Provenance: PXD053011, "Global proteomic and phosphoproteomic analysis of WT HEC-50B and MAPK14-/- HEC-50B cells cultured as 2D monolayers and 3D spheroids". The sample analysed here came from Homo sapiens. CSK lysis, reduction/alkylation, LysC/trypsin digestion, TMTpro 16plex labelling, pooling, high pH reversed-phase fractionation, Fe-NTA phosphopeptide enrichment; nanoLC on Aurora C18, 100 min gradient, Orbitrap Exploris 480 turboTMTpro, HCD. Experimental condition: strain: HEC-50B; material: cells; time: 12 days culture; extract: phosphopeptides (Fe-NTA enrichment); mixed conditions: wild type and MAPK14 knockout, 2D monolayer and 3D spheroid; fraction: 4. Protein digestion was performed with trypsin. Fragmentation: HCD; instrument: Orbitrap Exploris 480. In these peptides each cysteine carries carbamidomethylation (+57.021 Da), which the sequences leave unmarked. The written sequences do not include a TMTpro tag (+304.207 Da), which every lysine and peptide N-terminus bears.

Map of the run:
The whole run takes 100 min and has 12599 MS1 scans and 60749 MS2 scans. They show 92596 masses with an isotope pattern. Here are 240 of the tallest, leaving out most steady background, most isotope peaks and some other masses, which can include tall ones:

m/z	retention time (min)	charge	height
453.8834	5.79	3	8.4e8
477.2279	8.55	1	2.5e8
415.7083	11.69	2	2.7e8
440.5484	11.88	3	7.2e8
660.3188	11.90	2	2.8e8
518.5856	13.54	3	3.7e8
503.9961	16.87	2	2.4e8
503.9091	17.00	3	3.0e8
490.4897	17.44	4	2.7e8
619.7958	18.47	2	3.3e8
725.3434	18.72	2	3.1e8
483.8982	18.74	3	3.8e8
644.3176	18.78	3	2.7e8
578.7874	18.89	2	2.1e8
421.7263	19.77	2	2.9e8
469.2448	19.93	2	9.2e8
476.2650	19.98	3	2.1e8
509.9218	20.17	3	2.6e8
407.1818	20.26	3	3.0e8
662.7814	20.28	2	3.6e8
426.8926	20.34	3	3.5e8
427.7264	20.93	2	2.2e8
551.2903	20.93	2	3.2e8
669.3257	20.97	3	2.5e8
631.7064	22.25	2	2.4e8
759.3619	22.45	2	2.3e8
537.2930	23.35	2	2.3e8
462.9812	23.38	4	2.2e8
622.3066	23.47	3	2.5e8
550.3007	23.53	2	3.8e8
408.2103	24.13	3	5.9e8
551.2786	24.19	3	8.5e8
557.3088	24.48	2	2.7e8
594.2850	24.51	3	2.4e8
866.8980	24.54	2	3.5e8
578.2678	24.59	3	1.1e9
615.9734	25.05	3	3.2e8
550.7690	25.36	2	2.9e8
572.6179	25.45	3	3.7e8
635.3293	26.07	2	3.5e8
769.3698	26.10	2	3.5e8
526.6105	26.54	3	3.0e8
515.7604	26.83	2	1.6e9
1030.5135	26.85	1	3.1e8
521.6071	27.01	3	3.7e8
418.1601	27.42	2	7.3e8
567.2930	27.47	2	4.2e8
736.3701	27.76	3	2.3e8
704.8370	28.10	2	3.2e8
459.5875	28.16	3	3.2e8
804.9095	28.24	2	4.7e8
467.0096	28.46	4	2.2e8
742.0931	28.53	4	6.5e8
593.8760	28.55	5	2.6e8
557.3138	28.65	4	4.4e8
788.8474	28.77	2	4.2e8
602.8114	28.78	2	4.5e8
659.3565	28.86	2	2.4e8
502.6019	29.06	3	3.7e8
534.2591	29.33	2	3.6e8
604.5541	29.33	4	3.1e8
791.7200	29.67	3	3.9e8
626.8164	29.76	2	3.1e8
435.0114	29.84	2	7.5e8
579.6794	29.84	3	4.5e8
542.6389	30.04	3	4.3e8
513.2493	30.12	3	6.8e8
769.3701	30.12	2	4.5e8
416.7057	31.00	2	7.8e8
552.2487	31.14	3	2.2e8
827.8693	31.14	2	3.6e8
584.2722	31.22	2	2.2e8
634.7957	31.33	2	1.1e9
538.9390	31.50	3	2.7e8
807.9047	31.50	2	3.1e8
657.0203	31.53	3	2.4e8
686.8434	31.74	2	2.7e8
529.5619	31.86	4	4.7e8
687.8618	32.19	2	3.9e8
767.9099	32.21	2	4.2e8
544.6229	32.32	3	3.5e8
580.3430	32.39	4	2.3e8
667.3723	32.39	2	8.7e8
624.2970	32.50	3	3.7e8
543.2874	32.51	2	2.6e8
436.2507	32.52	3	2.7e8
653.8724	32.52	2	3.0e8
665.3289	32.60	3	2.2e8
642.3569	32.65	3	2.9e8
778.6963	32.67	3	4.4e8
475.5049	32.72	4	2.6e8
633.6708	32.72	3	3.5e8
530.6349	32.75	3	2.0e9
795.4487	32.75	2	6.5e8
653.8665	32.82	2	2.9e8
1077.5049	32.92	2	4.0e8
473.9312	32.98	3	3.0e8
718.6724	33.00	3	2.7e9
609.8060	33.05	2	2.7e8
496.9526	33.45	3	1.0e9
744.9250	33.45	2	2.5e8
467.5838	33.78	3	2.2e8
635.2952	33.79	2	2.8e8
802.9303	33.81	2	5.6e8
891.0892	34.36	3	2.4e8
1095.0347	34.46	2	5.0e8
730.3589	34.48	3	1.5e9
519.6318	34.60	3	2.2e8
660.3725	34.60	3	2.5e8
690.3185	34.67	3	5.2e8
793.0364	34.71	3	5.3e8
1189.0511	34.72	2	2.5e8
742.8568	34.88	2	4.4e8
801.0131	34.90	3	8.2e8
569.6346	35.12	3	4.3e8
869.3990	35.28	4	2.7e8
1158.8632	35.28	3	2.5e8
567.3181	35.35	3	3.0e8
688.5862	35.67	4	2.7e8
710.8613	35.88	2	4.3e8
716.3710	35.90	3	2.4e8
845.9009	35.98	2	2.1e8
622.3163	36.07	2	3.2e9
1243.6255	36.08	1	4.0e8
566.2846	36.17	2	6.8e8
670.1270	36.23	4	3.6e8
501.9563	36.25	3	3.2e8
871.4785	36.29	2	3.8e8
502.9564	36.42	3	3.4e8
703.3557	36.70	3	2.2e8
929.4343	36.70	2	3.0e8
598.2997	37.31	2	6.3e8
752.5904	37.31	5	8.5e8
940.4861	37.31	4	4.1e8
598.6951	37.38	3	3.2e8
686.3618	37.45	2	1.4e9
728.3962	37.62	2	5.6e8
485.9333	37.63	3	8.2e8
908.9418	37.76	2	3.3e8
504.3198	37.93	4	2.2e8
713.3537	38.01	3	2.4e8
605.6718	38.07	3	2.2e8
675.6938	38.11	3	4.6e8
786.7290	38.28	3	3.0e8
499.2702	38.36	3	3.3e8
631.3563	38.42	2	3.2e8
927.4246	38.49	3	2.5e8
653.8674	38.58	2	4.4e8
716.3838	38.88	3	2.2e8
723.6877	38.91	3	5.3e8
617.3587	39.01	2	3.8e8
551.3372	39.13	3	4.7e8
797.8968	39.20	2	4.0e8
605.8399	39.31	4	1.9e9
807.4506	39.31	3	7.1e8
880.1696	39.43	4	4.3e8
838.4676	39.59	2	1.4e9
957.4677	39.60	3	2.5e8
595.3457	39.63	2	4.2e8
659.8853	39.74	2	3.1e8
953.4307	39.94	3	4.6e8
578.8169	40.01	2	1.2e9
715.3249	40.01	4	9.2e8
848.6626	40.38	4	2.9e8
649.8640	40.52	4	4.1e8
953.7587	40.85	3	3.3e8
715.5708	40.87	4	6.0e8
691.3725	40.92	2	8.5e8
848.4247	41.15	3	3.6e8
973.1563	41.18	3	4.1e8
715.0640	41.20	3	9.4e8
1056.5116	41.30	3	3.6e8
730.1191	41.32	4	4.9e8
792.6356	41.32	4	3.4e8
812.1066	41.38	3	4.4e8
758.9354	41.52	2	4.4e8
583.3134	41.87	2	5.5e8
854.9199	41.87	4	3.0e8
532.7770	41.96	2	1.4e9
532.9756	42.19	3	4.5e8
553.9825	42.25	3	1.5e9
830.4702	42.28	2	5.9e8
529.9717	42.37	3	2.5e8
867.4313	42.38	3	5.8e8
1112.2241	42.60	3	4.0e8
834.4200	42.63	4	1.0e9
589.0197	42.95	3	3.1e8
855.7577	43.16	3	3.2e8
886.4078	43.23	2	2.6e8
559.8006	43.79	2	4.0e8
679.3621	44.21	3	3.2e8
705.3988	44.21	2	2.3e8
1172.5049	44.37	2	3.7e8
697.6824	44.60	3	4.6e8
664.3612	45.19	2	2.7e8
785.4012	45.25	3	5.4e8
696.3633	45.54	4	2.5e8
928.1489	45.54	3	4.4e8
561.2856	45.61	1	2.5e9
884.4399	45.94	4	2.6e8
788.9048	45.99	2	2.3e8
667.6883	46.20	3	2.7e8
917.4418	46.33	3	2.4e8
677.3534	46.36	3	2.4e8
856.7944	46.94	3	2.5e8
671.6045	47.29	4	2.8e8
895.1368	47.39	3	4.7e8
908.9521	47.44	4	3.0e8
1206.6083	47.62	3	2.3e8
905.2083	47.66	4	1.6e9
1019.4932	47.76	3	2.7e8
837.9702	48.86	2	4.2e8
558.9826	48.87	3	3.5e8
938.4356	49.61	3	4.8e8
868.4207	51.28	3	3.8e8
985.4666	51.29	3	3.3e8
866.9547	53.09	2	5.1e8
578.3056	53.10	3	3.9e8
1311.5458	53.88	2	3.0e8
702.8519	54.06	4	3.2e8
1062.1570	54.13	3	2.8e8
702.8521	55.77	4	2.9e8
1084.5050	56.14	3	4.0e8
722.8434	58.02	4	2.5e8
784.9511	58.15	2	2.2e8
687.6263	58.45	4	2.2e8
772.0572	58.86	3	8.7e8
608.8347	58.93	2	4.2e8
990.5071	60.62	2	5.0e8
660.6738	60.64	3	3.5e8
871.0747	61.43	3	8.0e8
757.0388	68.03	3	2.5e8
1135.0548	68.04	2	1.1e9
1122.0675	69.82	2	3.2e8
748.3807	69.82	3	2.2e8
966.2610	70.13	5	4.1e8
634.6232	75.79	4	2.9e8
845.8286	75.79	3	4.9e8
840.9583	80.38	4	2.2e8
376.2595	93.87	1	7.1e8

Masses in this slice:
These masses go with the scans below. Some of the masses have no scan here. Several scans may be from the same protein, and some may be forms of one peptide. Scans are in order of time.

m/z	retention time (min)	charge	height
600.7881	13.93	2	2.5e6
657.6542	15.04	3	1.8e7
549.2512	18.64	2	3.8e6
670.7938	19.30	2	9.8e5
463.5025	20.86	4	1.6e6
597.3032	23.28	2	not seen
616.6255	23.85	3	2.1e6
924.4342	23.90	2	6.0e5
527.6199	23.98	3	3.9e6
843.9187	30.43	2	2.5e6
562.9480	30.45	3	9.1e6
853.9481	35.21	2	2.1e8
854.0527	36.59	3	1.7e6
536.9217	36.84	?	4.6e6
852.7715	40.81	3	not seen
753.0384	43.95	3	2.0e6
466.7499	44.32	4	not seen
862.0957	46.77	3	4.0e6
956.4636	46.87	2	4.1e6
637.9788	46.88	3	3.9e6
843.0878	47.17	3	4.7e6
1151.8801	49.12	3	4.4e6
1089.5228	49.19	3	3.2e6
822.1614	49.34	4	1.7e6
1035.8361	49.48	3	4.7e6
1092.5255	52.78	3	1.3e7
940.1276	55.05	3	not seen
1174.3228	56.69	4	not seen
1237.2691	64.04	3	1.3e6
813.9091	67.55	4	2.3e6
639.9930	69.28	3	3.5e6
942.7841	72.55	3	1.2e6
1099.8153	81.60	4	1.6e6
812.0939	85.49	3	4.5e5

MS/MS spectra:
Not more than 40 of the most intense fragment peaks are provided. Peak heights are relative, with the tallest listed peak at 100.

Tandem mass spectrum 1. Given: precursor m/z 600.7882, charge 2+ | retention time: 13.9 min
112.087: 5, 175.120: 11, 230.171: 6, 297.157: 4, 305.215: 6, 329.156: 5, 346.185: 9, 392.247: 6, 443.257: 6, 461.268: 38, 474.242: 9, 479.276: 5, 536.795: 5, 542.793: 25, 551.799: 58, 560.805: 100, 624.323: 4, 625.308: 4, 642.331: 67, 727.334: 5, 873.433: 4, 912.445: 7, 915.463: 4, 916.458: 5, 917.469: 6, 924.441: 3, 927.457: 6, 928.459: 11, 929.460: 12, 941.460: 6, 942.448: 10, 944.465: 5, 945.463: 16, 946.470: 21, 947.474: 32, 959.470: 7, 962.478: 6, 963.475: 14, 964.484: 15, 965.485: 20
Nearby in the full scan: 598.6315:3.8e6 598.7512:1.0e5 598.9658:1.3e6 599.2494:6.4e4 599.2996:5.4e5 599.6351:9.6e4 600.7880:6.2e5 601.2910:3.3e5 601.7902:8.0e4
Fragment ions:
112.087,imm. R-NH3
175.120,y1+
297.157,int PAQ
305.215,intact tag
329.156,y3-NH3+
346.185,y3+
392.247,b1+
461.268,b2-H3PO4+
474.242,y4+
551.799,p-H3PO4++
625.308,y6-NH3+
642.331,y6+
727.334,b4+
Top candidate: SS(ph)PAQGNR - confident, 99%
Protein: Tyrosine-protein kinase SYK (SYK, P43405)

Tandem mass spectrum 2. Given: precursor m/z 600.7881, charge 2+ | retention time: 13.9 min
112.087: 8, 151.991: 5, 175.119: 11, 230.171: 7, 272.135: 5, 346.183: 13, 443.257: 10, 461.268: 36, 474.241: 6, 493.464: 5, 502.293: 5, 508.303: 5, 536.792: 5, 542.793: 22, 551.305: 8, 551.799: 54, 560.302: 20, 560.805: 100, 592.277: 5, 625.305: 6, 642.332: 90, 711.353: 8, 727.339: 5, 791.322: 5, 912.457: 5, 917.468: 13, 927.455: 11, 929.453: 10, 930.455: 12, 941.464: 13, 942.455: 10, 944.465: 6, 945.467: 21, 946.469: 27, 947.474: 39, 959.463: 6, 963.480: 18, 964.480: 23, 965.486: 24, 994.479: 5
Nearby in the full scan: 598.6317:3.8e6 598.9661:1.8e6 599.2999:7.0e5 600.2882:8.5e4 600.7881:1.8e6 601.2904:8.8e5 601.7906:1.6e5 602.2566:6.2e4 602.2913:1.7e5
The same precursor as scan 1 and at about the same time. Recurring here: scan 1's b4+, y1+, y3+, y4+ and y6+.
Fragment ions:
112.087,imm. R-NH3
175.119,y1+
272.135,y2-NH3+
346.183,y3+
461.268,b2-H3PO4+
474.241,y4+
551.799,p-H3PO4++
592.277,p-NH3++
625.305,y6-NH3+
642.332,y6+
711.353,y7-H3PO4+
727.339,b4+
791.322,y7-H2O+
Top candidate: SS(ph)PAQGNR - fairly confident, 95%
Protein: Tyrosine-protein kinase SYK (SYK, P43405)

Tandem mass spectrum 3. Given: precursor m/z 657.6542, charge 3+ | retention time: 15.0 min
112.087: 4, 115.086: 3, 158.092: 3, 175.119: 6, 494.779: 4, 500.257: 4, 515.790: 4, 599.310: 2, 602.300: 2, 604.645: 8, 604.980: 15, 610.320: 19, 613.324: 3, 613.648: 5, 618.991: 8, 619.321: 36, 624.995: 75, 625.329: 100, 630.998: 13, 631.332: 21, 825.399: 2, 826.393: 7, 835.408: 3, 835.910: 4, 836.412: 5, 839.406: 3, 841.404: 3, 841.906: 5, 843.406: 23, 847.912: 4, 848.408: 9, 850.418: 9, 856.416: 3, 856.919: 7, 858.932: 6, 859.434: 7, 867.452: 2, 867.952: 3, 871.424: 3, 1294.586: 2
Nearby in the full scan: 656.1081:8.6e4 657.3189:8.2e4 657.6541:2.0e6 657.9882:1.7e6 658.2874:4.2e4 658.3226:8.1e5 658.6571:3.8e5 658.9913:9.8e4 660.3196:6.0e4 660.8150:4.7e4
Fragment ions:
112.087,imm. R-NH3
158.092,y1-NH3+
175.119,y1+
500.257,y10++
515.790,b6-H3PO4++
602.300,y6+
624.995,p-H3PO4+++
625.329,p-H3PO4+++ isotope
825.399,b4-H2O+
826.393,b4-NH3+
843.406,b4+
Top candidate: RTS(ph)NERPGSGQGQGR - tentative, 55%; or RT(ph)SNERPGSGQGQGR - doubtful, 35%
Localization is not certain.
Protein: Smad nuclear-interacting protein 1 (SNIP1, Q8TAD8)

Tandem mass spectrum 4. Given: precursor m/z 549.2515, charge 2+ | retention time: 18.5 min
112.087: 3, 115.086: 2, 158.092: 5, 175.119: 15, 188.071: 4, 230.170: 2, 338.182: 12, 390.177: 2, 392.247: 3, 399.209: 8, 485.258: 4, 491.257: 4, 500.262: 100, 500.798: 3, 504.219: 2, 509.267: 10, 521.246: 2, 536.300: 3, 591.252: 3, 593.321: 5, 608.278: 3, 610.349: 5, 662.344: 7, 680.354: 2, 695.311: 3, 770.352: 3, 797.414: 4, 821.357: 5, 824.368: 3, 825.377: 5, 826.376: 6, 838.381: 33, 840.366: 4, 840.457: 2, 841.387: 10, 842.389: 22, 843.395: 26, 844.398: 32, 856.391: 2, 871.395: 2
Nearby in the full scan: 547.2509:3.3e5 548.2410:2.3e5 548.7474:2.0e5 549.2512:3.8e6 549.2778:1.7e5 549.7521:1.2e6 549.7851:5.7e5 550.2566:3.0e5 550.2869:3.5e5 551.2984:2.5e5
Fragment ions:
112.087,imm. R-NH3
158.092,y1-NH3+
175.119,y1+
338.182,y2+
392.247,b1+
500.262,p-H3PO4++
521.246,y5-H3PO4+
536.300,b3+
593.321,b4+
608.278,y6-H3PO4+
662.344,b5-H3PO4+
Top candidate: SSGGS(ph)YR - confident, 98%
Protein: Cold-inducible RNA-binding protein (CIRBP, Q14011)

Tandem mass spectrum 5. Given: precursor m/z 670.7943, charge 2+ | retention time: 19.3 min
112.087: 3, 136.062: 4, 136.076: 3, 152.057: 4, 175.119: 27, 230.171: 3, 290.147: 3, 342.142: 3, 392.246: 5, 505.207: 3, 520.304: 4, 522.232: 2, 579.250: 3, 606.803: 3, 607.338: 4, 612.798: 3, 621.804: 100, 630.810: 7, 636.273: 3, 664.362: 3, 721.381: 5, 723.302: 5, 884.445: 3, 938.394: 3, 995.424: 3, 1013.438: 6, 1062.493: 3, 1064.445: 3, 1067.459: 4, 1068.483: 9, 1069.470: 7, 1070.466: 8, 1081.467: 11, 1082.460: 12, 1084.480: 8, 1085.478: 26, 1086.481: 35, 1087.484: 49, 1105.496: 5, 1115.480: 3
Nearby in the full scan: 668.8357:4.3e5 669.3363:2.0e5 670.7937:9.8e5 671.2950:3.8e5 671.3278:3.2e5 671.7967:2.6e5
Fragment ions:
112.087,imm. R-NH3
136.076,imm. Y
175.119,y1+
290.147,y2+
392.246,b1+
520.304,b2+
522.232,y4-H3PO4+
579.250,y5-H3PO4+
607.338,b3+
621.804,p-H3PO4++
636.273,y6-H3PO4+
664.362,b4+
721.381,b5+
723.302,y7-H3PO4+
884.445,b6+
Top candidate: SQSGGYS(ph)DR - confident, 99%
Protein: Cold-inducible RNA-binding protein (CIRBP, Q14011)

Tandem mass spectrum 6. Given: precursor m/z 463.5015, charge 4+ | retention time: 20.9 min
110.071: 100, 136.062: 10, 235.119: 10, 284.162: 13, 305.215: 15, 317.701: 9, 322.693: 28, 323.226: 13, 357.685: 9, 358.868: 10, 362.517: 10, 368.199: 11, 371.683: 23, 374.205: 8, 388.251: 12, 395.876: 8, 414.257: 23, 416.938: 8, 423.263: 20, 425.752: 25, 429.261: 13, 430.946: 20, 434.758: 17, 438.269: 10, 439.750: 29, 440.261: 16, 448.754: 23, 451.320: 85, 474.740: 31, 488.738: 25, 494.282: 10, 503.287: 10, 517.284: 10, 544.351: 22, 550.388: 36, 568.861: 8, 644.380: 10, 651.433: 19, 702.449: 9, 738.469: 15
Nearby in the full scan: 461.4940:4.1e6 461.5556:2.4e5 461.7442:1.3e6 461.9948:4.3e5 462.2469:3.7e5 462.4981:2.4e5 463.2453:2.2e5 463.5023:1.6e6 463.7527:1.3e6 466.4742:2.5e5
Fragment ions:
110.071,imm. H
235.119,int PH
305.215,intact tag
322.693,b3-H3PO4++
371.683,b3++
429.261,y5-H2O++
438.269,y5++
439.750,b5-H3PO4++
451.320,y1+
488.738,b5++
550.388,y2+
644.380,b3-H3PO4+
651.433,y3+
738.469,y4+
Top candidate: NRS(ph)PHHSTVK - confident, 99%
Protein: Smad nuclear-interacting protein 1 (SNIP1, Q8TAD8)

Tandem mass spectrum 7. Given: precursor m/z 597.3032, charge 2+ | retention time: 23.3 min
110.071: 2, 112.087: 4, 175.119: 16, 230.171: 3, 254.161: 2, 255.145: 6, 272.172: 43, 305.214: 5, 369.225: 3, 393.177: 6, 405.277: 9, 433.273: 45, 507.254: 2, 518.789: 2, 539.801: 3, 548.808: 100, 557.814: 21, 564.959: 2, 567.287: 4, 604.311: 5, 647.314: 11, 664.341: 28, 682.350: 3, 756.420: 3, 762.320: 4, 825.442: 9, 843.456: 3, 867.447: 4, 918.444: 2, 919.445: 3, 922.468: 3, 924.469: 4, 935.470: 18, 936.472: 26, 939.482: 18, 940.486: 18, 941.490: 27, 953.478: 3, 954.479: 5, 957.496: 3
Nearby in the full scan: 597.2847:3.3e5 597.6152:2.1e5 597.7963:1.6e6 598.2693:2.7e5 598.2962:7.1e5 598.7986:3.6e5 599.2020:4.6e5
Fragment ions:
112.087,imm. R-NH3
175.119,y1+
254.161,y2-H2O+
255.145,y2-NH3+
272.172,y2+
305.214,intact tag
369.225,y3+
405.277,a1+
433.273,b1+
Top candidate: QPQS(ph)PPR - tentative, 55%
Protein: Pericentrin (PCNT, O95613), if the peptide is right

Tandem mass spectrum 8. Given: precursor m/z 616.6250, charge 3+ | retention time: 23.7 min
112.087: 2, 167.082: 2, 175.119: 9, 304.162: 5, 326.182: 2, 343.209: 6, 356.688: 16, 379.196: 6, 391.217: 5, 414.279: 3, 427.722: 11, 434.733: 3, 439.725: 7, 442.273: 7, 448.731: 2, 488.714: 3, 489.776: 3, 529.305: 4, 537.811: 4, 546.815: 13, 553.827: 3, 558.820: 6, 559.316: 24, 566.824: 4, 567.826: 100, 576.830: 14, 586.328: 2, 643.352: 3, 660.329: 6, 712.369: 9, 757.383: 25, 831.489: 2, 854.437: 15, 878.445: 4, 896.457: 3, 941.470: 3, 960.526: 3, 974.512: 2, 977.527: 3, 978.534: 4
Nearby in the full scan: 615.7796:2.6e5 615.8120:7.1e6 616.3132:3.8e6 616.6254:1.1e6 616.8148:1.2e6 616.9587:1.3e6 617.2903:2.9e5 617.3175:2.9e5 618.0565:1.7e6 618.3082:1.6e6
Fragment ions:
112.087,imm. R-NH3
175.119,y1+
326.182,y3-NH3+
343.209,y3+
356.688,b5-H3PO4++
379.196,y7++
414.279,a1+
427.722,y8++
442.273,b1+
448.731,b7-H3PO4++
488.714,b7-H2O++
529.305,b2+
586.328,b3+
643.352,b4+
660.329,y6+
712.369,b5-H3PO4+
757.383,y7+
854.437,y8+
896.457,b7-H3PO4+
941.470,y9+
Top candidate: HSGGS(ph)PSPPTSEPAR - confident, 99%
Protein: Smad nuclear-interacting protein 1 (SNIP1, Q8TAD8)

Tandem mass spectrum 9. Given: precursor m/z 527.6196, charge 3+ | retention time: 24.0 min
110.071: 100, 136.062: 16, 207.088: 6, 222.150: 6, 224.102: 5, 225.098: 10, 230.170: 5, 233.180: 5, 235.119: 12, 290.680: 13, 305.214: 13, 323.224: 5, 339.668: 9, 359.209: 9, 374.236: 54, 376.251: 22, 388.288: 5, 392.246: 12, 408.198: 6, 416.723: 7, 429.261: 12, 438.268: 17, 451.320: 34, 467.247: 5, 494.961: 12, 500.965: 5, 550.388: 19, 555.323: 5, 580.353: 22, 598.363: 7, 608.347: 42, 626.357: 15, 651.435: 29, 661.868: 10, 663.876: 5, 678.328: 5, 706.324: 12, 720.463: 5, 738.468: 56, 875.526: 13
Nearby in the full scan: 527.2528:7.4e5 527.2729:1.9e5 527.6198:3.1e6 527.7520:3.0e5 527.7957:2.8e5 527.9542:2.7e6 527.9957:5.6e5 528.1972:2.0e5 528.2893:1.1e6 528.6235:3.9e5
Relative to scan 6, the neutral mass is about 270.14 Da lighter. The peaks in common include that scan's y1+, y2+, y3+, y4+ and y5++.
Fragment ions:
110.071,imm. H
207.088,int HS-H2O
225.098,int HS
235.119,int PH
305.214,intact tag
416.723,b5-H3PO4++
429.261,y5-H2O++
438.268,y5++
451.320,y1+
467.247,b6-H3PO4++
494.961,p-H3PO4+++
550.388,y2+
555.323,y7++
608.347,b3-H3PO4+
651.435,y3+
678.328,a3+
706.324,b3+
720.463,y4-H2O+
738.468,y4+
875.526,y5+
Top candidate: S(ph)PHHSTVK - confident, 99%
Protein: Smad nuclear-interacting protein 1 (SNIP1, Q8TAD8)

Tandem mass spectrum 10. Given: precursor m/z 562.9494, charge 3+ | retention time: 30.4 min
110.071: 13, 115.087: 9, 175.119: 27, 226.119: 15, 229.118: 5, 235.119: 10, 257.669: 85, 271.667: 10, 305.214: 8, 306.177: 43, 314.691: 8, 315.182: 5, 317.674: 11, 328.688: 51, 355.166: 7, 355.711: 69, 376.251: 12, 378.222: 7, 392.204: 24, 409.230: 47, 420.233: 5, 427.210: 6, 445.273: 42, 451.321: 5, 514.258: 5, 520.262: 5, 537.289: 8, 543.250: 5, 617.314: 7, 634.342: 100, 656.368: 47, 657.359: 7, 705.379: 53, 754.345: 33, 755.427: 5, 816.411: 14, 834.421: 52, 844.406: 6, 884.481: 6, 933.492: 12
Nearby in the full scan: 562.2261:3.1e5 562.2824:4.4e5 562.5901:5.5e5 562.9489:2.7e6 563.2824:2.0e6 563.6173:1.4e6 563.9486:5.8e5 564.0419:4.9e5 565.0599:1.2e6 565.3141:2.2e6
Fragment ions:
110.071,imm. H
175.119,y1+
226.119,int PQ
229.118,int VE
235.119,int PH
305.214,intact tag
317.674,y5++
376.251,b1+
392.204,y3-NH3+
409.230,y3+
445.273,b2-H3PO4+
520.262,y4-NH3+
537.289,y4+
543.250,b2+
617.314,y5-NH3+
634.342,y5+
656.368,b4-H3PO4+
705.379,y6+
754.345,b4+
816.411,y7-H2O+
834.421,y7+
884.481,b6-H3PO4+
933.492,y8+
Top candidate: AS(ph)PNVEAPQPHR - confident, 99%
Protein: Lipopolysaccharide-responsive and beige-like anchor protein (LRBA, P50851)

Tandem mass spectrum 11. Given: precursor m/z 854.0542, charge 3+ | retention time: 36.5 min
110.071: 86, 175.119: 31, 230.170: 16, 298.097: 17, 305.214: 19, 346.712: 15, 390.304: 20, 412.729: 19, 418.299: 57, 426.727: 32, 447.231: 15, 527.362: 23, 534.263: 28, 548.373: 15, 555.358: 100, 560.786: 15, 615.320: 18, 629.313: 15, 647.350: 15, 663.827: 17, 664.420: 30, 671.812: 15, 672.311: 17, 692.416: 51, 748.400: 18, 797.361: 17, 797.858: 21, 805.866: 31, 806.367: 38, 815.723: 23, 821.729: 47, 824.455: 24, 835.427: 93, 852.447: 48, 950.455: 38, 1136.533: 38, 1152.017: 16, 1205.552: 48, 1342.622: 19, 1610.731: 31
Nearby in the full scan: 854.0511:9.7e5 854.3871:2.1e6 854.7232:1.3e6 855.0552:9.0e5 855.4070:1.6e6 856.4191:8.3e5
Fragment ions:
110.071,imm. H
175.119,y1+
298.097,int HC
305.214,intact tag
346.712,b3++
390.304,a1+
418.299,b1+
426.727,b4++
447.231,y4+
527.362,a2+
534.263,y5+
555.358,b2+
560.786,b7++
629.313,b8++
647.350,y6+
663.827,b9-H3PO4++
664.420,a3+
671.812,y12-H3PO4++
672.311,y12-H3PO4++ isotope
692.416,b3+
748.400,y7+
824.455,a4+
835.427,y8+
852.447,b4+
950.455,y9+
1136.533,y10+
1205.552,y11-H3PO4+
1342.622,y12-H3PO4+
Top candidate: LHHCPGNHS(ph)WDSTISGSQR - confident, 99%
Protein: Receptor-interacting serine/threonine-protein kinase 2 (RIPK2, O43353)

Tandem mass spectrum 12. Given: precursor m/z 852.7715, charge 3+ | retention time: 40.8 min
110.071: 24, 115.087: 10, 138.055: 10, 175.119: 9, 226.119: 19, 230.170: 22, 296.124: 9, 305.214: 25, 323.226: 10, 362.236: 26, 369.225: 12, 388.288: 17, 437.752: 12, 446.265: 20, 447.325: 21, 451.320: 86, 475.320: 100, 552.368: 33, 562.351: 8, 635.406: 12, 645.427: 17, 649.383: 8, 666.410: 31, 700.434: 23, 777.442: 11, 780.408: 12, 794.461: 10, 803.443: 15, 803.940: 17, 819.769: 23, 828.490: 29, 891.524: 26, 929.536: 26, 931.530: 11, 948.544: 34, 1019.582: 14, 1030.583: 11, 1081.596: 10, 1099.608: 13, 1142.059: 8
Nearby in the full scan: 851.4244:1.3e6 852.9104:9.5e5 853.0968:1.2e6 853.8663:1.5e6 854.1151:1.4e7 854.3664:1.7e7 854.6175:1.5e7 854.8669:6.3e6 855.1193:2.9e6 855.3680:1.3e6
Fragment ions:
226.119,int PQ
305.214,intact tag
362.236,b1+
437.752,y5-NH3++
446.265,y5++
447.325,a2+
451.320,y1+
475.320,b2+
552.368,y2+
649.383,y3-NH3+
666.410,y3+
700.434,b4+
777.442,y4-NH3+
828.490,b5+
891.524,y5+
929.536,b6+
948.544,y6+
1019.582,y7+
1030.583,b7+
1099.608,b8-H3PO4+
Top candidate: GIPQQTTS(ph)PENAGPQNTK - confident, 98%
Protein: Disks large-associated protein 5 (DLGAP5, Q15398)

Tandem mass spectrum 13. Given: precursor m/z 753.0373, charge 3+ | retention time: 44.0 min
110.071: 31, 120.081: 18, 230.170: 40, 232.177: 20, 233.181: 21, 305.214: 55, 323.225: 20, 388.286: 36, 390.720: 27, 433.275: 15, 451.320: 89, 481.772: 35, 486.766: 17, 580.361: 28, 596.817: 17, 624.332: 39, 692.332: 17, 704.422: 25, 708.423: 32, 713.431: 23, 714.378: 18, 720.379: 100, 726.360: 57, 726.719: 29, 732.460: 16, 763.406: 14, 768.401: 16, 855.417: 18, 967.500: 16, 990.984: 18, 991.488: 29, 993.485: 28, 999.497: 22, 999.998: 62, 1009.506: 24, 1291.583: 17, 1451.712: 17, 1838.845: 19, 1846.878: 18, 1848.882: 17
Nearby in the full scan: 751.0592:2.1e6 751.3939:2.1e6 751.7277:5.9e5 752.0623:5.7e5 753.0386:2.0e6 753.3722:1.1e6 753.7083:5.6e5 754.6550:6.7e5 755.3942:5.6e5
Fragment ions:
120.081,imm. F
305.214,intact tag
390.720,b4++
451.320,y1+
481.772,b6-H3PO4++
580.361,y2+
596.817,b8-H3PO4++
624.332,b3+
708.423,y3+
720.379,p-H3PO4+++
726.360,b11-H3PO4++
763.406,b4-NH3+
768.401,y11-H3PO4++
967.500,y6+
1451.712,b11-H3PO4+
Top candidate: GFDRLS(ph)TEGSDQEK - fairly confident, 95%
Protein: Peptidyl-glycine alpha-amidating monooxygenase (PAM, P19021)

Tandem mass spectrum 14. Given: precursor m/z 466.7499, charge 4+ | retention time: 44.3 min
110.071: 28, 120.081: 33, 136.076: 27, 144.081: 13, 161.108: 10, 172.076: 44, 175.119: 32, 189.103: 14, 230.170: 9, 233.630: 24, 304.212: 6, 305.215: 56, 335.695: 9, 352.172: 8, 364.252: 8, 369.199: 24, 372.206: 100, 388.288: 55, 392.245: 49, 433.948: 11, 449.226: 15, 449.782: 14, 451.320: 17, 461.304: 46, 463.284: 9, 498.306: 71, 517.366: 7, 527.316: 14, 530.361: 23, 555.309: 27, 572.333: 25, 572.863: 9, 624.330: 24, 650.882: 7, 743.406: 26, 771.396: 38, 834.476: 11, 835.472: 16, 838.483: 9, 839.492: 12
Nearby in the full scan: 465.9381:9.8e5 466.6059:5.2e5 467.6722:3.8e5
Fragment ions:
110.071,imm. H
120.081,imm. F
136.076,imm. Y
175.119,y1+
233.630,y4++
305.215,intact tag
352.172,y3-NH3+
364.252,a1+
369.199,y3+
392.245,b1+
449.226,y4-NH3+
449.782,y5++
498.306,y6++
527.316,a2+
530.361,int PK
555.309,b2+
624.330,b3-H3PO4+
650.882,b6-H3PO4++
771.396,b4-H3PO4+
Top candidate: SYS(ph)FPKPGHR - confident, 99%
Protein: Tyrosine-protein kinase SYK (SYK, P43405)

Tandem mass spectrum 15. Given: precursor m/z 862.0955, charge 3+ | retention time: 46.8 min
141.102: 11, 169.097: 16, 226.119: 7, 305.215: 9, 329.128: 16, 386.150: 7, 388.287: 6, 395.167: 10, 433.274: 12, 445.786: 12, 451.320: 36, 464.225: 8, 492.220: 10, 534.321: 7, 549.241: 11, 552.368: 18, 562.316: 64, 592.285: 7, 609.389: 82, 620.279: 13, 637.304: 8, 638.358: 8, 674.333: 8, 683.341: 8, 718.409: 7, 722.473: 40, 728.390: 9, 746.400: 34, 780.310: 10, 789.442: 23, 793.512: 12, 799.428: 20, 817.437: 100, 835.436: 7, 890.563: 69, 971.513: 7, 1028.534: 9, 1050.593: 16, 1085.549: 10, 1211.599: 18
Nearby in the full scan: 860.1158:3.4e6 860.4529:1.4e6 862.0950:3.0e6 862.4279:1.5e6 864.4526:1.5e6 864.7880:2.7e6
Fragment ions:
141.102,int AP-CO
169.097,int AP
226.119,int APG
305.215,intact tag
329.128,int ACP
386.150,int PGAC
433.274,b2+
445.786,y6++
451.320,y1+
534.321,a3+
552.368,y2+
562.316,b3+
609.389,y3+
638.358,y10++
718.409,a5+
722.473,y4+
728.390,b5-H2O+
746.400,b5+
789.442,a6+
793.512,y5+
799.428,b6-H2O+
817.437,b6+
835.436,y16-H3PO4++
890.563,y6+
971.513,b8+
1028.534,b9+
1050.593,y7+
1085.549,b10+
1211.599,b12-H3PO4+
Top candidate: GAEPSAPGGGGS(ph)PGACPALGTK - confident, 99%
Protein: Reticulon-3 (RTN3, O95197)

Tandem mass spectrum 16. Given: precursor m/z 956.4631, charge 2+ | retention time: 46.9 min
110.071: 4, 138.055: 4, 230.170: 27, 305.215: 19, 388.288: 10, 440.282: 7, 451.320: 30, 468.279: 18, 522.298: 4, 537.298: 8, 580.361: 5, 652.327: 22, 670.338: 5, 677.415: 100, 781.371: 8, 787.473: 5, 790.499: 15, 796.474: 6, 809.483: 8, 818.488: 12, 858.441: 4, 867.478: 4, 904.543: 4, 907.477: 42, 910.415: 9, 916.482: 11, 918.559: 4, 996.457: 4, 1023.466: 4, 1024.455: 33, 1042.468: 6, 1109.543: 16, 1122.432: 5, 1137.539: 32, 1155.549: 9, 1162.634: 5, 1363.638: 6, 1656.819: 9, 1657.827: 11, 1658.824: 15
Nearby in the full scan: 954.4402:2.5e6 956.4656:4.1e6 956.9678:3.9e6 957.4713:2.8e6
Fragment ions:
305.215,intact tag
440.282,a1+
451.320,y1+
468.279,b1+
537.298,b2-H3PO4+
580.361,y2+
652.327,b3-H3PO4+
677.415,y3+
781.371,b4-H3PO4+
790.499,y4+
904.543,y5+
907.477,p-H3PO4++
910.415,b5-H3PO4+
1024.455,b6-H3PO4+
1122.432,b6+
1137.539,b7-H3PO4+
1162.634,y7+
1363.638,b9-H3PO4+
Top candidate: YS(ph)DEENLPEK - confident, 99%
Protein: Allograft inflammatory factor 1-like (AIF1L, Q9BQI0)

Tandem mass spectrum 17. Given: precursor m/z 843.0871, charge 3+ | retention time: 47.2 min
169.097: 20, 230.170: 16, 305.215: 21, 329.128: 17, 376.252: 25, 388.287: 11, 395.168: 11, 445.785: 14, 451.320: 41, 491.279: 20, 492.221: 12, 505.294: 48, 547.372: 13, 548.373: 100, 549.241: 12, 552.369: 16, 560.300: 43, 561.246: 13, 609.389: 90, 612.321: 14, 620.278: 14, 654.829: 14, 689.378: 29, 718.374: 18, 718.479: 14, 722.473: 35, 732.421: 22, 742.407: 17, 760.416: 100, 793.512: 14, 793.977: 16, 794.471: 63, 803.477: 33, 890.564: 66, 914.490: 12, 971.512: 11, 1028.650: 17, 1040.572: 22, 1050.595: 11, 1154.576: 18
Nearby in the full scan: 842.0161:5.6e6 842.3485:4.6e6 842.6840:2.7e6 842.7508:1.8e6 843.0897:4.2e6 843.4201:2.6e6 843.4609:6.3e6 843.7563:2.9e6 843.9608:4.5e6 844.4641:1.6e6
Relative to scan 15, the neutral mass is about 57.03 Da lighter. Recurring here: that scan's y1+, y2+, y3+, y4+, y5+, y6+, y6++ and y7+. Moved by the same mass: scan 15's b2+ to 376.252 (b1+ here), b3+ to 505.294 (b2+ here), b5+ to 689.378 (b4+ here), b6+ to 760.416 (b5+ here), b8+ to 914.490 (b7+ here).
Fragment ions:
169.097,int AP
305.215,intact tag
329.128,int ACP
376.252,b1+
445.785,y6++
451.320,y1+
505.294,b2+
552.369,y2+
609.389,y3+
689.378,b4+
722.473,y4+
732.421,a5+
742.407,b5-H2O+
760.416,b5+
793.512,y5+
890.564,y6+
914.490,b7+
971.512,b8+
1050.595,y7+
1154.576,b11-H3PO4+
Top candidate: AEPSAPGGGGS(ph)PGACPALGTK - confident, 99%
Protein: Reticulon-3 (RTN3, O95197)

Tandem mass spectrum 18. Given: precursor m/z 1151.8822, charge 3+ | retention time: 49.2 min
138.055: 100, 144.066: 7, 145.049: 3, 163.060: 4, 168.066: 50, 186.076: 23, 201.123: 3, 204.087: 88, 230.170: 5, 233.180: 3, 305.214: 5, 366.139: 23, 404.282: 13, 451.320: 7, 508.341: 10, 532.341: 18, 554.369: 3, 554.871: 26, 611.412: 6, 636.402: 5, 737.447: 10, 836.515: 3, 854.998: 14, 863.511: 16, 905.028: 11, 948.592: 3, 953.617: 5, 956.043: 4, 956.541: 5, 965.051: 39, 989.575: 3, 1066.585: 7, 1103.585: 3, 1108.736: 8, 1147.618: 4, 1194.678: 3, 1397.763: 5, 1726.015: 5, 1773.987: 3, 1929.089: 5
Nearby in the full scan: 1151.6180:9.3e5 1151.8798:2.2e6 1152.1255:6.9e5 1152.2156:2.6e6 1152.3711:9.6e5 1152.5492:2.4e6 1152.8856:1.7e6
Fragment ions:
138.055,HexNAc fragment oxonium
144.066,HexNAc fragment oxonium
168.066,HexNAc-2H2O oxonium
186.076,HexNAc-H2O oxonium
201.123,int VT
204.087,HexNAc oxonium
305.214,intact tag
366.139,HexHexNAc oxonium
404.282,b1+
451.320,y1+
508.341,y2+
532.341,b2+
636.402,y3+
737.447,y4+
836.515,y5+
863.511,Y0++
965.051,Y1++
989.575,b6+
1066.585,Y2++
1147.618,Y3++
1194.678,y8+
1726.015,Y0+
1929.089,Y1+
Top candidate: VQPFN(HexNAc3Hex6Fuc1)VTQGK - fairly confident, 90%
Protein: Lysosome-associated membrane glycoprotein 2 (LAMP2, P13473)

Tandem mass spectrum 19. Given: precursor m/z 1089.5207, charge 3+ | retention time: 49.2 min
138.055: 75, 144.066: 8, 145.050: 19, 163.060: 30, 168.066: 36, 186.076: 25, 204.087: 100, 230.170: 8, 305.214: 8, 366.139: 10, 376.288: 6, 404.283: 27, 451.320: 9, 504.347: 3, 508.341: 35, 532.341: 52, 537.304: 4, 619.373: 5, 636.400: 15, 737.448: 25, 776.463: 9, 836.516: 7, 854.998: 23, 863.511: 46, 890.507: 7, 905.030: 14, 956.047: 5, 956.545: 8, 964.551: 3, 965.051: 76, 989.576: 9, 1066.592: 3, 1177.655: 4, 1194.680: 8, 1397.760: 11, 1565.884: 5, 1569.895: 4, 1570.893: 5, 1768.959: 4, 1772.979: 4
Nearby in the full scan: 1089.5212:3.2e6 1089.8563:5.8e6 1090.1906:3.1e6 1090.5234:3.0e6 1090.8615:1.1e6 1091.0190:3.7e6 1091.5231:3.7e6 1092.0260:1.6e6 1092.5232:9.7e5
Fragment ions:
138.055,HexNAc fragment oxonium
144.066,HexNAc fragment oxonium
168.066,HexNAc-2H2O oxonium
186.076,HexNAc-H2O oxonium
204.087,HexNAc oxonium
305.214,intact tag
366.139,HexHexNAc oxonium
376.288,a1+
404.283,b1+
451.320,y1+
504.347,a2+
508.341,y2+
532.341,b2+
619.373,y3-NH3+
636.400,y3+
737.448,y4+
776.463,b4+
836.516,y5+
863.511,Y0++
890.507,b5+
965.051,Y1++
989.576,b6+
1066.592,Y2++
1177.655,y8-NH3+
1194.680,y8+
Top candidate: VQPFN(HexNAc2Hex7)VTQGK - fairly confident, 90%
Protein: Lysosome-associated membrane glycoprotein 2 (LAMP2, P13473)

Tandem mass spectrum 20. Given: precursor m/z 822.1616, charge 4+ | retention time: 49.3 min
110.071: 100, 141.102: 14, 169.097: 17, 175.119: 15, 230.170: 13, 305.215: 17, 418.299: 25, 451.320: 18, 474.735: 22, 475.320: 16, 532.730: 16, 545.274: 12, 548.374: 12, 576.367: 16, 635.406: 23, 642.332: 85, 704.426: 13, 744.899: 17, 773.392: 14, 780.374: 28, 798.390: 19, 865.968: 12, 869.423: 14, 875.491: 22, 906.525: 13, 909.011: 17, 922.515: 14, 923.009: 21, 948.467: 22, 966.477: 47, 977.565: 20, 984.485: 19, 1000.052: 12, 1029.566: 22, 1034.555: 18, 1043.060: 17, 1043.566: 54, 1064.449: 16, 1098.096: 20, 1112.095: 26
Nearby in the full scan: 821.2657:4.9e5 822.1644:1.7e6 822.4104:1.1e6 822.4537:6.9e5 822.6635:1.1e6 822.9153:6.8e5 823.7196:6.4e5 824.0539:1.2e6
Fragment ions:
110.071,imm. H
141.102,int PA-CO
169.097,int PA
175.119,y1+
305.215,intact tag
418.299,b1+
475.320,b2+
532.730,y10++
545.274,y5+
548.374,a3+
576.367,b3+
642.332,y6+
704.426,b4+
744.899,b12-NH3++
798.390,y8-H3PO4+
865.968,b14++
869.423,y9-H3PO4+
875.491,b6+
922.515,b15++
923.009,b15++ isotope
966.477,y10-H3PO4+
1034.555,b18-NH3++
1043.060,b18++
1064.449,y10+
Top candidate: IGTQGNVNFGGRPQLPGSHPASS(ph)PAQGNR - fairly confident, 85%; or IGTQGNVNFGGRPQLPGSHPAS(ph)SPAQGNR - doubtful, 10%
Localization is not certain.
Protein: a variant or close relative of Tyrosine-protein kinase SYK (SYK, P43405)

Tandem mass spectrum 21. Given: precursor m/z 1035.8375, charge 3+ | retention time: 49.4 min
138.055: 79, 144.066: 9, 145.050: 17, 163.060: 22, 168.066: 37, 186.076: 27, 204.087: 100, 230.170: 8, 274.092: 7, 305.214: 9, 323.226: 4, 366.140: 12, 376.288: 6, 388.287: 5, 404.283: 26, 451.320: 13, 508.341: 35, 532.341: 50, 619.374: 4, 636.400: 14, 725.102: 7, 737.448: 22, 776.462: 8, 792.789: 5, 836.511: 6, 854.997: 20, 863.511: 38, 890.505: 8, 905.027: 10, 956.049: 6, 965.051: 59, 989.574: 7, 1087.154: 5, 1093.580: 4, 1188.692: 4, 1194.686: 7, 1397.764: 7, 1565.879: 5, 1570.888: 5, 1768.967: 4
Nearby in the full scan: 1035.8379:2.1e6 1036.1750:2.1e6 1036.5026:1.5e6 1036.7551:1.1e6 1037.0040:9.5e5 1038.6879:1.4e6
Fragment ions:
138.055,HexNAc fragment oxonium
144.066,HexNAc fragment oxonium
168.066,HexNAc-2H2O oxonium
186.076,HexNAc-H2O oxonium
204.087,HexNAc oxonium
305.214,intact tag
366.140,HexHexNAc oxonium
376.288,a1+
404.283,b1+
451.320,y1+
508.341,y2+
532.341,b2+
619.374,y3-NH3+
636.400,y3+
737.448,y4+
776.462,b4+
836.511,y5+
863.511,Y0++
890.505,b5+
965.051,Y1++
989.574,b6+
1194.686,y8+
Top candidate: VQPFNVTQGK with an N-glycan of about 1378 Da, composition not settled, taking the precursor as the M+1 isotope peak - fairly confident, 90%
Protein: Lysosome-associated membrane glycoprotein 2 (LAMP2, P13473)

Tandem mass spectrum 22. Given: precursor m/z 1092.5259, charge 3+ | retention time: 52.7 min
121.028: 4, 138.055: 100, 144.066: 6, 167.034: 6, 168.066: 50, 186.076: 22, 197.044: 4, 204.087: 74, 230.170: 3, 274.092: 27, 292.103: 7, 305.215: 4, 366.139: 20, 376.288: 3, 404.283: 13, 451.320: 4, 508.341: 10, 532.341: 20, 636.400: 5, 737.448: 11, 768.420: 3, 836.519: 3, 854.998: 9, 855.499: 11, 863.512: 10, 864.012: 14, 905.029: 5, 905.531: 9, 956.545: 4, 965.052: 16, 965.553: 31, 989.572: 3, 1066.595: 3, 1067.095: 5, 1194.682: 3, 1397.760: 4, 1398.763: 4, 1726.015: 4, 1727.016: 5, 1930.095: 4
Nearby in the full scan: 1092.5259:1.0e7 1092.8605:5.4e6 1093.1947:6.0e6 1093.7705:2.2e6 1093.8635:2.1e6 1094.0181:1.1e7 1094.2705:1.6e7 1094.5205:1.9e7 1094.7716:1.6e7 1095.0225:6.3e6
Fragment ions:
138.055,HexNAc fragment oxonium
144.066,HexNAc fragment oxonium
168.066,HexNAc-2H2O oxonium
186.076,HexNAc-H2O oxonium
204.087,HexNAc oxonium
274.092,NeuAc-H2O oxonium
292.103,NeuAc oxonium
305.215,intact tag
366.139,HexHexNAc oxonium
376.288,a1+
404.283,b1+
451.320,y1+
508.341,y2+
532.341,b2+
636.400,y3+
737.448,y4+
836.519,y5+
863.512,Y0++
864.012,Y0++ isotope
965.052,Y1++
965.553,Y1++ isotope
989.572,b6+
1066.595,Y2++
1067.095,Y2++ isotope
1194.682,y8+
1726.015,Y0+
1727.016,Y0+ isotope
Top candidate: VQPFN(HexNAc3Hex4NeuAc1)VTQGK at M+1 - fairly confident, 90%
Protein: Lysosome-associated membrane glycoprotein 2 (LAMP2, P13473)

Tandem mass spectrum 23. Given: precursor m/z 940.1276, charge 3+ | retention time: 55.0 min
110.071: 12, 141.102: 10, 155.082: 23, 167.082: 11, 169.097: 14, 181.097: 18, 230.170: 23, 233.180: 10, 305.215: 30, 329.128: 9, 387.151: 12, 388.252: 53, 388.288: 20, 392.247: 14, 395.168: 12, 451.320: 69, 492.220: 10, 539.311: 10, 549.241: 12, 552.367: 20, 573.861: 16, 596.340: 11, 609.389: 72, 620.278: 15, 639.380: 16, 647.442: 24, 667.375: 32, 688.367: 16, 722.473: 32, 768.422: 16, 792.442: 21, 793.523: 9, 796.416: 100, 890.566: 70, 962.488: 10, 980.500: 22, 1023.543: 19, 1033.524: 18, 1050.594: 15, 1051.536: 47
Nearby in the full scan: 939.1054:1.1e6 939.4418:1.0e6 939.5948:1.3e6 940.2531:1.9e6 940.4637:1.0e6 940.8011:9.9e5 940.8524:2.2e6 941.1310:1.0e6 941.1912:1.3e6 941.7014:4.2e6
Against scan 15, this peptide measures about 234.10 Da heavier. Shared peaks include that scan's y1+, y2+, y3+, y4+, y6+ and y7+. Shifted by that mass: that scan's b2+ to 667.375 (b4+ here), b3+ to 796.416 (b5+ here), b5+ to 980.500 (b7+ here), b6+ to 1051.536 (b8+ here).
Fragment ions:
141.102,int AP-CO
155.082,int PG
169.097,int AP
305.215,intact tag
329.128,int ACP
388.252,y5-H2O++
392.247,b1+
451.320,y1+
539.311,b2+
552.367,y2+
596.340,b3+
609.389,y3+
639.380,a4+
667.375,b4+
722.473,y4+
768.422,a5+
796.416,b5+
890.566,y6+
962.488,b7-H2O+
980.500,b7+
1023.543,a8+
1033.524,b8-H2O+
1050.594,y7+
1051.536,b8+
Top candidate: SFGAEPSAPGGGGS(ph)PGACPALGTK - confident, 99%
Protein: Reticulon-3 (RTN3, O95197)

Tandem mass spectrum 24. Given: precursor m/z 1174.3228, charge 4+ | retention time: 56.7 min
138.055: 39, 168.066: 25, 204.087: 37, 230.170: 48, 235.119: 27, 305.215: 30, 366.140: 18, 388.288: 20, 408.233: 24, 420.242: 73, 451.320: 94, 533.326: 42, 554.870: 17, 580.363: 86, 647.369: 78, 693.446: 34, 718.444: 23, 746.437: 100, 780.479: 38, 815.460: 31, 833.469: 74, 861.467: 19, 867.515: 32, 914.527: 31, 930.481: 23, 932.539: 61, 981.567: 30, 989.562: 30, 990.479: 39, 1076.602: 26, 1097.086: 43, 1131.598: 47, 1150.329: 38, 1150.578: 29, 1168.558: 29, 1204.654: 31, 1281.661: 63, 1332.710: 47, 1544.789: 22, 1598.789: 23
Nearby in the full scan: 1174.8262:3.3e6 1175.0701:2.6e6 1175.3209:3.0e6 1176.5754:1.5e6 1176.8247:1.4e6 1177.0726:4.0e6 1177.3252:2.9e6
Fragment ions:
235.119,int PH
305.215,intact tag
420.242,b1+
451.320,y1+
533.326,b2+
580.363,y2+
647.369,b3+
693.446,y3+
718.444,a4+
746.437,b4+
780.479,y4+
815.460,b5-H2O+
833.469,b5+
861.467,int PDTKD
867.515,y5+
914.527,b6-H2O+
932.539,b6+
989.562,b7+
1097.086,b15++
1131.598,b16-H3PO4++
1204.654,b9+
1281.661,y9+
1332.710,b10+
1544.789,b12+
Top candidate: DINVSVGSQQPDTKDS(ph)PVCPHFTTNGNENSSIEK - fairly confident, 85%; or DINVSVGSQQPDTKDSPVCPHFT(ph)TNGNENSSIEK - doubtful, 5%
Localization is not certain.
Protein: Lipopolysaccharide-responsive and beige-like anchor protein (LRBA, P50851)

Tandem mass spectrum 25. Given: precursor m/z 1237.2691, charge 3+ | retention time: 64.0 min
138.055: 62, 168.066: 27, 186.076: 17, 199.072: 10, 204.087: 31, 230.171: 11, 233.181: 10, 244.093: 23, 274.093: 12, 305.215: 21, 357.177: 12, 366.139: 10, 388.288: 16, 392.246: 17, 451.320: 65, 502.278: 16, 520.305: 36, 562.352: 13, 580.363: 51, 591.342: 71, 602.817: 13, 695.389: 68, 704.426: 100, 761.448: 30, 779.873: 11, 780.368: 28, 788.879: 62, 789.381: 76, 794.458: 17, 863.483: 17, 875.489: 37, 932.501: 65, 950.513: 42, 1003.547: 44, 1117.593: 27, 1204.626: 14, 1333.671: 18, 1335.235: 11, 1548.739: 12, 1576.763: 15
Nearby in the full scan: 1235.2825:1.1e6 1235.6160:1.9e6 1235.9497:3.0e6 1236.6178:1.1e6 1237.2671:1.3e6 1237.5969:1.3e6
Fragment ions:
244.093,int EN
305.215,intact tag
357.177,int NEI
392.246,b1+
451.320,y1+
520.305,b2+
562.352,y2-H2O+
580.363,y2+
591.342,b3+
695.389,y3+
704.426,b4+
761.448,b5+
794.458,y4+
863.483,y5-H3PO4+
875.489,b6+
950.513,y6-H3PO4+
1003.547,b7+
1117.593,b8+
1204.626,b9+
1333.671,b10+
1576.763,b12+
Top candidate: SQALGNQNSENEILLEGDDDTLSS(ph)VDEK at M+1 - fairly confident, 85%
Protein: Lipopolysaccharide-responsive and beige-like anchor protein (LRBA, P50851)

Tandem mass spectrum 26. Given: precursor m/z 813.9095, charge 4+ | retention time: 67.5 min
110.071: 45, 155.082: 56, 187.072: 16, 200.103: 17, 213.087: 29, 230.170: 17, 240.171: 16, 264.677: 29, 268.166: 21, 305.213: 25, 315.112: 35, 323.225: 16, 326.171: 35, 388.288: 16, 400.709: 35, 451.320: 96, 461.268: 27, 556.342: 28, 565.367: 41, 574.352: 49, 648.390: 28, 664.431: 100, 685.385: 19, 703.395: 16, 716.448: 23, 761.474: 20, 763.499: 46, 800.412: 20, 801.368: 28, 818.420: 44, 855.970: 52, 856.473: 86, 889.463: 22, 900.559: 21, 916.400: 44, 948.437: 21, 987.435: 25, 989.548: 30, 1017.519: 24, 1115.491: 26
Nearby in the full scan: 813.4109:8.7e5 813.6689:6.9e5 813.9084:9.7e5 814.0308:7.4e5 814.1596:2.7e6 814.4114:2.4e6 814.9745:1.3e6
Fragment ions:
110.071,imm. H
155.082,int PG
187.072,int DA
200.103,int AQ
213.087,int PD
268.166,int PGL
305.213,intact tag
315.112,int CPG
326.171,int LPD
451.320,y1+
461.268,b2-H3PO4+
565.367,y2+
574.352,b3-H3PO4+
664.431,y3+
703.395,b4-H3PO4+
763.499,y4+
801.368,b4+
818.420,b5-H3PO4+
855.970,y12++
856.473,y12++ isotope
889.463,b6-H3PO4+
900.559,y5+
916.400,b5+
987.435,b6+
989.548,y15++
1017.519,b7-H3PO4+
1115.491,b7+
Top candidate: SS(ph)IEDAQCPGLPDLIEENHVVNK - leaning, 75%; or S(ph)SIEDAQCPGLPDLIEENHVVNK - doubtful, 25%
Localization is not certain.
Protein: Disks large-associated protein 5 (DLGAP5, Q15398)

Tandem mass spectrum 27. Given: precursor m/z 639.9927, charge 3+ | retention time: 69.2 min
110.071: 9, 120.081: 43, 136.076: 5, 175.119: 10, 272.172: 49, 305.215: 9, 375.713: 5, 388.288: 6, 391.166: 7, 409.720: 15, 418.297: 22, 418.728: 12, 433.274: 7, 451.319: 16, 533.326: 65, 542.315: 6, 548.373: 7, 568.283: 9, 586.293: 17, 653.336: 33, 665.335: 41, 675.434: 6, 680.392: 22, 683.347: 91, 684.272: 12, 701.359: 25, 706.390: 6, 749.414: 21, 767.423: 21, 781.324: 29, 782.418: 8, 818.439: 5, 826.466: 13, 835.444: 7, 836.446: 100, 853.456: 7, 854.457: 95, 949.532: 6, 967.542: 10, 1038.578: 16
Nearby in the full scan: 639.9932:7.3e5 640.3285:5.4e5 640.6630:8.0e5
Fragment ions:
120.081,imm. F
175.119,y1+
272.172,y2+
305.215,intact tag
391.166,y7++
418.297,b1+
533.326,b2+
586.293,y6-H3PO4+
680.392,b3+
683.347,y7-H3PO4+
684.272,y6+
749.414,b4-H2O+
767.423,b4+
781.324,y7+
782.418,y8-H3PO4+
826.466,a5+
836.446,b5-H2O+
853.456,y9-H3PO4+
854.457,b5+
949.532,b6-H2O+
967.542,b6+
1038.578,b7+
Top candidate: IDFSSIAVPGTSS(ph)PR - fairly confident, 85%; or IDFSSIAVPGTS(ph)SPR - doubtful, 10%
Localization is not certain.
Protein: Protein DDI1 homolog 2 (DDI2, Q5TDH0)

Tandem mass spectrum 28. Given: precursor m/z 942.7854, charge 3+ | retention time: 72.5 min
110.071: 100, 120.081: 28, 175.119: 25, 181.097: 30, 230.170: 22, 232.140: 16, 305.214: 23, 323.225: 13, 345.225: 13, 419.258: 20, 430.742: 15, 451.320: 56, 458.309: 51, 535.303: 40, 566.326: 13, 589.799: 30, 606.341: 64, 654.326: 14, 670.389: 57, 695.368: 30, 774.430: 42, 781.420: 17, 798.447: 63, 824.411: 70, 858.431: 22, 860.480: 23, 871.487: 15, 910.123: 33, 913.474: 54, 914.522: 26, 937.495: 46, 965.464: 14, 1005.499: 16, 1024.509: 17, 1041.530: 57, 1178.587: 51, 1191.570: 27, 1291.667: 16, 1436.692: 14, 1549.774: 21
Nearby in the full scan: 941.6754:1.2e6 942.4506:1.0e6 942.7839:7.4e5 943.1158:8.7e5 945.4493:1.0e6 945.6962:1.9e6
Fragment ions:
110.071,imm. H
120.081,imm. F
175.119,y1+
232.140,y2+
305.214,intact tag
345.225,y3+
419.258,b1+
458.309,y4+
566.326,b2+
589.799,y10++
670.389,y6+
695.368,b3+
781.420,y7-NH3+
798.447,y7+
824.411,b4+
913.474,y8+
937.495,b5+
965.464,b14-H3PO4++
1024.509,y9-NH3+
1041.530,y9+
1178.587,y10+
1291.667,y11+
1436.692,b10-H3PO4+
1549.774,b11-H3PO4+
Top candidate: NFEELVS(ph)DSELHQDQPDILGR at M+1 - tentative, 55%; or NFEELVSDS(ph)ELHQDQPDILGR at M+1 - tentative, 40%
Localization is not certain.
Protein: Reticulon-3 (RTN3, O95197)

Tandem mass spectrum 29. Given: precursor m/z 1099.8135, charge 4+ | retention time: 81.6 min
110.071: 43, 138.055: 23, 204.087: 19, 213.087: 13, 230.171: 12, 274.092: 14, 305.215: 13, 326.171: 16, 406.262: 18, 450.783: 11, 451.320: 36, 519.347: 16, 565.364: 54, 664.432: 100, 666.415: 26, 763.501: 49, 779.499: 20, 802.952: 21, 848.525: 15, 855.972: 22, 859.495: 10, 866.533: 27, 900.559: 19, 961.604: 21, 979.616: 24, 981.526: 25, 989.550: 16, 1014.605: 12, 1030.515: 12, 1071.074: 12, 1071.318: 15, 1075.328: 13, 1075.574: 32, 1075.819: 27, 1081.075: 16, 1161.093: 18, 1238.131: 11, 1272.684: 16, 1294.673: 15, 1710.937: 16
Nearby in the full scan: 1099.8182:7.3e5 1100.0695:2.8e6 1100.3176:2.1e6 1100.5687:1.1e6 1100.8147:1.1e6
Fragment ions:
110.071,imm. H
213.087,int PD
305.215,intact tag
326.171,int LPD
406.262,b1+
450.783,y5++
451.320,y1+
519.347,b2+
565.364,y2+
664.432,y3+
666.415,b3+
763.501,y4+
779.499,b4+
802.952,b12-H3PO4++
848.525,b5-H2O+
855.972,y12++
859.495,b13-H3PO4++
866.533,b5+
900.559,y5+
961.604,b6-H2O+
979.616,b6+
981.526,b15-H3PO4++
989.550,y15++
1014.605,y6+
1030.515,b15++
1075.328,p-H3PO4++++
1075.574,p-H3PO4++++ isotope
1075.819,p-H3PO4++++ 2nd isotope
1081.075,b17-H3PO4++
1161.093,b18-H3PO4++
1238.131,b20-H3PO4++
1272.684,y8+
1294.673,b21-H3PO4++
1710.937,y12+
Top candidate: TLFLSIPESRSS(ph)IEDAQCPGLPDLIEENHVVNK - tentative, 40%; or TLFLSIPES(ph)RSSIEDAQCPGLPDLIEENHVVNK - doubtful, 30%; or TLFLSIPESRS(ph)SIEDAQCPGLPDLIEENHVVNK - doubtful, 30%
Localization is not certain.
Protein: Disks large-associated protein 5 (DLGAP5, Q15398)

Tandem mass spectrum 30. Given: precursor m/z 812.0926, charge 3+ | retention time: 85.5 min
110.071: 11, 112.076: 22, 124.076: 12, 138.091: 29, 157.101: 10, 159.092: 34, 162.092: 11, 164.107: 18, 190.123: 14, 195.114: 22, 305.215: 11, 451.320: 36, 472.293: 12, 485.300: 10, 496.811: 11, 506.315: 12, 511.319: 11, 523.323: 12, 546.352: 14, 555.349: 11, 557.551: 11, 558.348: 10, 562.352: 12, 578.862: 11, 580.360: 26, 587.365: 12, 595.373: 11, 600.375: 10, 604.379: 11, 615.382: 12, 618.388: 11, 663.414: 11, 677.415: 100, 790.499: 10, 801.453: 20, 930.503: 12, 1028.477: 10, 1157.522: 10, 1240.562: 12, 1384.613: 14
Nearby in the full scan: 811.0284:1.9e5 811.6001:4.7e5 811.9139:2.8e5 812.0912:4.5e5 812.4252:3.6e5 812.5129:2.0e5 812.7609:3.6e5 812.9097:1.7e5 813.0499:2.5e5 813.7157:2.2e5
Fragment ions:
159.092,imm. W
305.215,intact tag
451.320,y1+
546.352,b2+
562.352,y2-H2O+
580.360,y2+
615.382,b3-H3PO4+
677.415,y3+
790.499,y4+
801.453,b4-H3PO4+
930.503,b5-H3PO4+
1028.477,b5+
1157.522,b6+
1240.562,b7-H2O+
Top candidate: LQS(ph)WEETWSLIPEK - confident, 99%
Protein: Pleckstrin homology domain-containing family H member 3 (PLEKHH3, Q7Z736)

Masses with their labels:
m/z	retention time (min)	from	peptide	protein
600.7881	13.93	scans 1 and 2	SS(ph)PAQGNR	SYK
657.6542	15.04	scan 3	RTS(ph)NERPGSGQGQGR (site uncertain)	SNIP1
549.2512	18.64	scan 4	SSGGS(ph)YR	CIRBP
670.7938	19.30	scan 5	SQSGGYS(ph)DR	CIRBP
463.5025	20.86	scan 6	NRS(ph)PHHSTVK	SNIP1
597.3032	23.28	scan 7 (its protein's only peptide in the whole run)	QPQS(ph)PPR (uncertain)	PCNT, if the peptide is right (rests on one peptide)
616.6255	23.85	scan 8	HSGGS(ph)PSPPTSEPAR	SNIP1
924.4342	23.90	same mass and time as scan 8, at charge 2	HSGGS(ph)PSPPTSEPAR	SNIP1
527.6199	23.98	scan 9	S(ph)PHHSTVK	SNIP1
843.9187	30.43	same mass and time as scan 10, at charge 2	AS(ph)PNVEAPQPHR	LRBA
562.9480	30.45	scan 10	AS(ph)PNVEAPQPHR	LRBA
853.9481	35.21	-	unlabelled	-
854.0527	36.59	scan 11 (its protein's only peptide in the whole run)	LHHCPGNHS(ph)WDSTISGSQR	RIPK2 (rests on one peptide)
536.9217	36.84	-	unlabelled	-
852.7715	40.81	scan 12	GIPQQTTS(ph)PENAGPQNTK	DLGAP5
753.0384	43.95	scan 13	GFDRLS(ph)TEGSDQEK	PAM
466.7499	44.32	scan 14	SYS(ph)FPKPGHR	SYK
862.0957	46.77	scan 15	GAEPSAPGGGGS(ph)PGACPALGTK	RTN3
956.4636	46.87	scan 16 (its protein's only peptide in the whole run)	YS(ph)DEENLPEK	AIF1L (rests on one peptide)
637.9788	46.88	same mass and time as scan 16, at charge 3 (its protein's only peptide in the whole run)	YS(ph)DEENLPEK	AIF1L (rests on one peptide)
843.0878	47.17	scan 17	AEPSAPGGGGS(ph)PGACPALGTK	RTN3
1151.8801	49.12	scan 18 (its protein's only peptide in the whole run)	VQPFN(HexNAc3Hex6Fuc1)VTQGK	LAMP2 (rests on one peptide)
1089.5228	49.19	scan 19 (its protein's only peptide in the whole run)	VQPFN(HexNAc2Hex7)VTQGK	LAMP2 (rests on one peptide)
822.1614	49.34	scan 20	IGTQGNVNFGGRPQLPGSHPASS(ph)PAQGNR (site uncertain)	a variant or close relative of SYK
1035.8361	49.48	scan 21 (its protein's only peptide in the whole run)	VQPFNVTQGK plus an N-glycan near 1378 Da; its composition is open, taking the precursor as the M+1 isotope peak	LAMP2 (rests on one peptide)
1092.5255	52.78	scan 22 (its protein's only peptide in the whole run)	VQPFN(HexNAc3Hex4NeuAc1)VTQGK at M+1	LAMP2 (rests on one peptide)
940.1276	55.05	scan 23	SFGAEPSAPGGGGS(ph)PGACPALGTK	RTN3
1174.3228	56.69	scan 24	DINVSVGSQQPDTKDS(ph)PVCPHFTTNGNENSSIEK (site uncertain)	LRBA
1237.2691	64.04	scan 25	SQALGNQNSENEILLEGDDDTLSS(ph)VDEK at M+1	LRBA
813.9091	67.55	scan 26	SS(ph)IEDAQCPGLPDLIEENHVVNK (site uncertain)	DLGAP5
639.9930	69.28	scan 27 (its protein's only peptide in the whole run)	IDFSSIAVPGTSS(ph)PR (site uncertain)	DDI2 (rests on one peptide)
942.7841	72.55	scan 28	NFEELVS(ph)DSELHQDQPDILGR at M+1 (site uncertain)	RTN3
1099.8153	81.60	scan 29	TLFLSIPESRSS(ph)IEDAQCPGLPDLIEENHVVNK (site uncertain)	DLGAP5
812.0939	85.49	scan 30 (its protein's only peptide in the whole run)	LQS(ph)WEETWSLIPEK	PLEKHH3 (rests on one peptide)

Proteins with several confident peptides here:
- Scans 1, 2, 14 and 20: 3 peptides of Tyrosine-protein kinase SYK (SYK, P43405) or of its close relatives.
- Scans 3, 6, 8 and 9: 4 peptides of Smad nuclear-interacting protein 1 (SNIP1, Q8TAD8). These scans cover residues 48-62, 97-106 and 151-165 of its 396 residues.
- Scans 4 and 5: 2 peptides of Cold-inducible RNA-binding protein (CIRBP, Q14011). These scans cover residues 146-161 of its 172 residues.
- Scans 10, 24 and 25: 3 peptides of Lipopolysaccharide-responsive and beige-like anchor protein (LRBA, P50851). These scans cover residues 964-997, 1260-1271 and 2042-2069 of its 2863 residues.
- Scans 12, 26 and 29: 3 peptides of Disks large-associated protein 5 (DLGAP5, Q15398). These scans cover residues 655-672 and 679-711 of its 846 residues.
- Scans 15, 17, 23 and 28: 4 peptides of Reticulon-3 (RTN3, O95197). These scans cover residues 17-40 and 554-574 of its 1032 residues.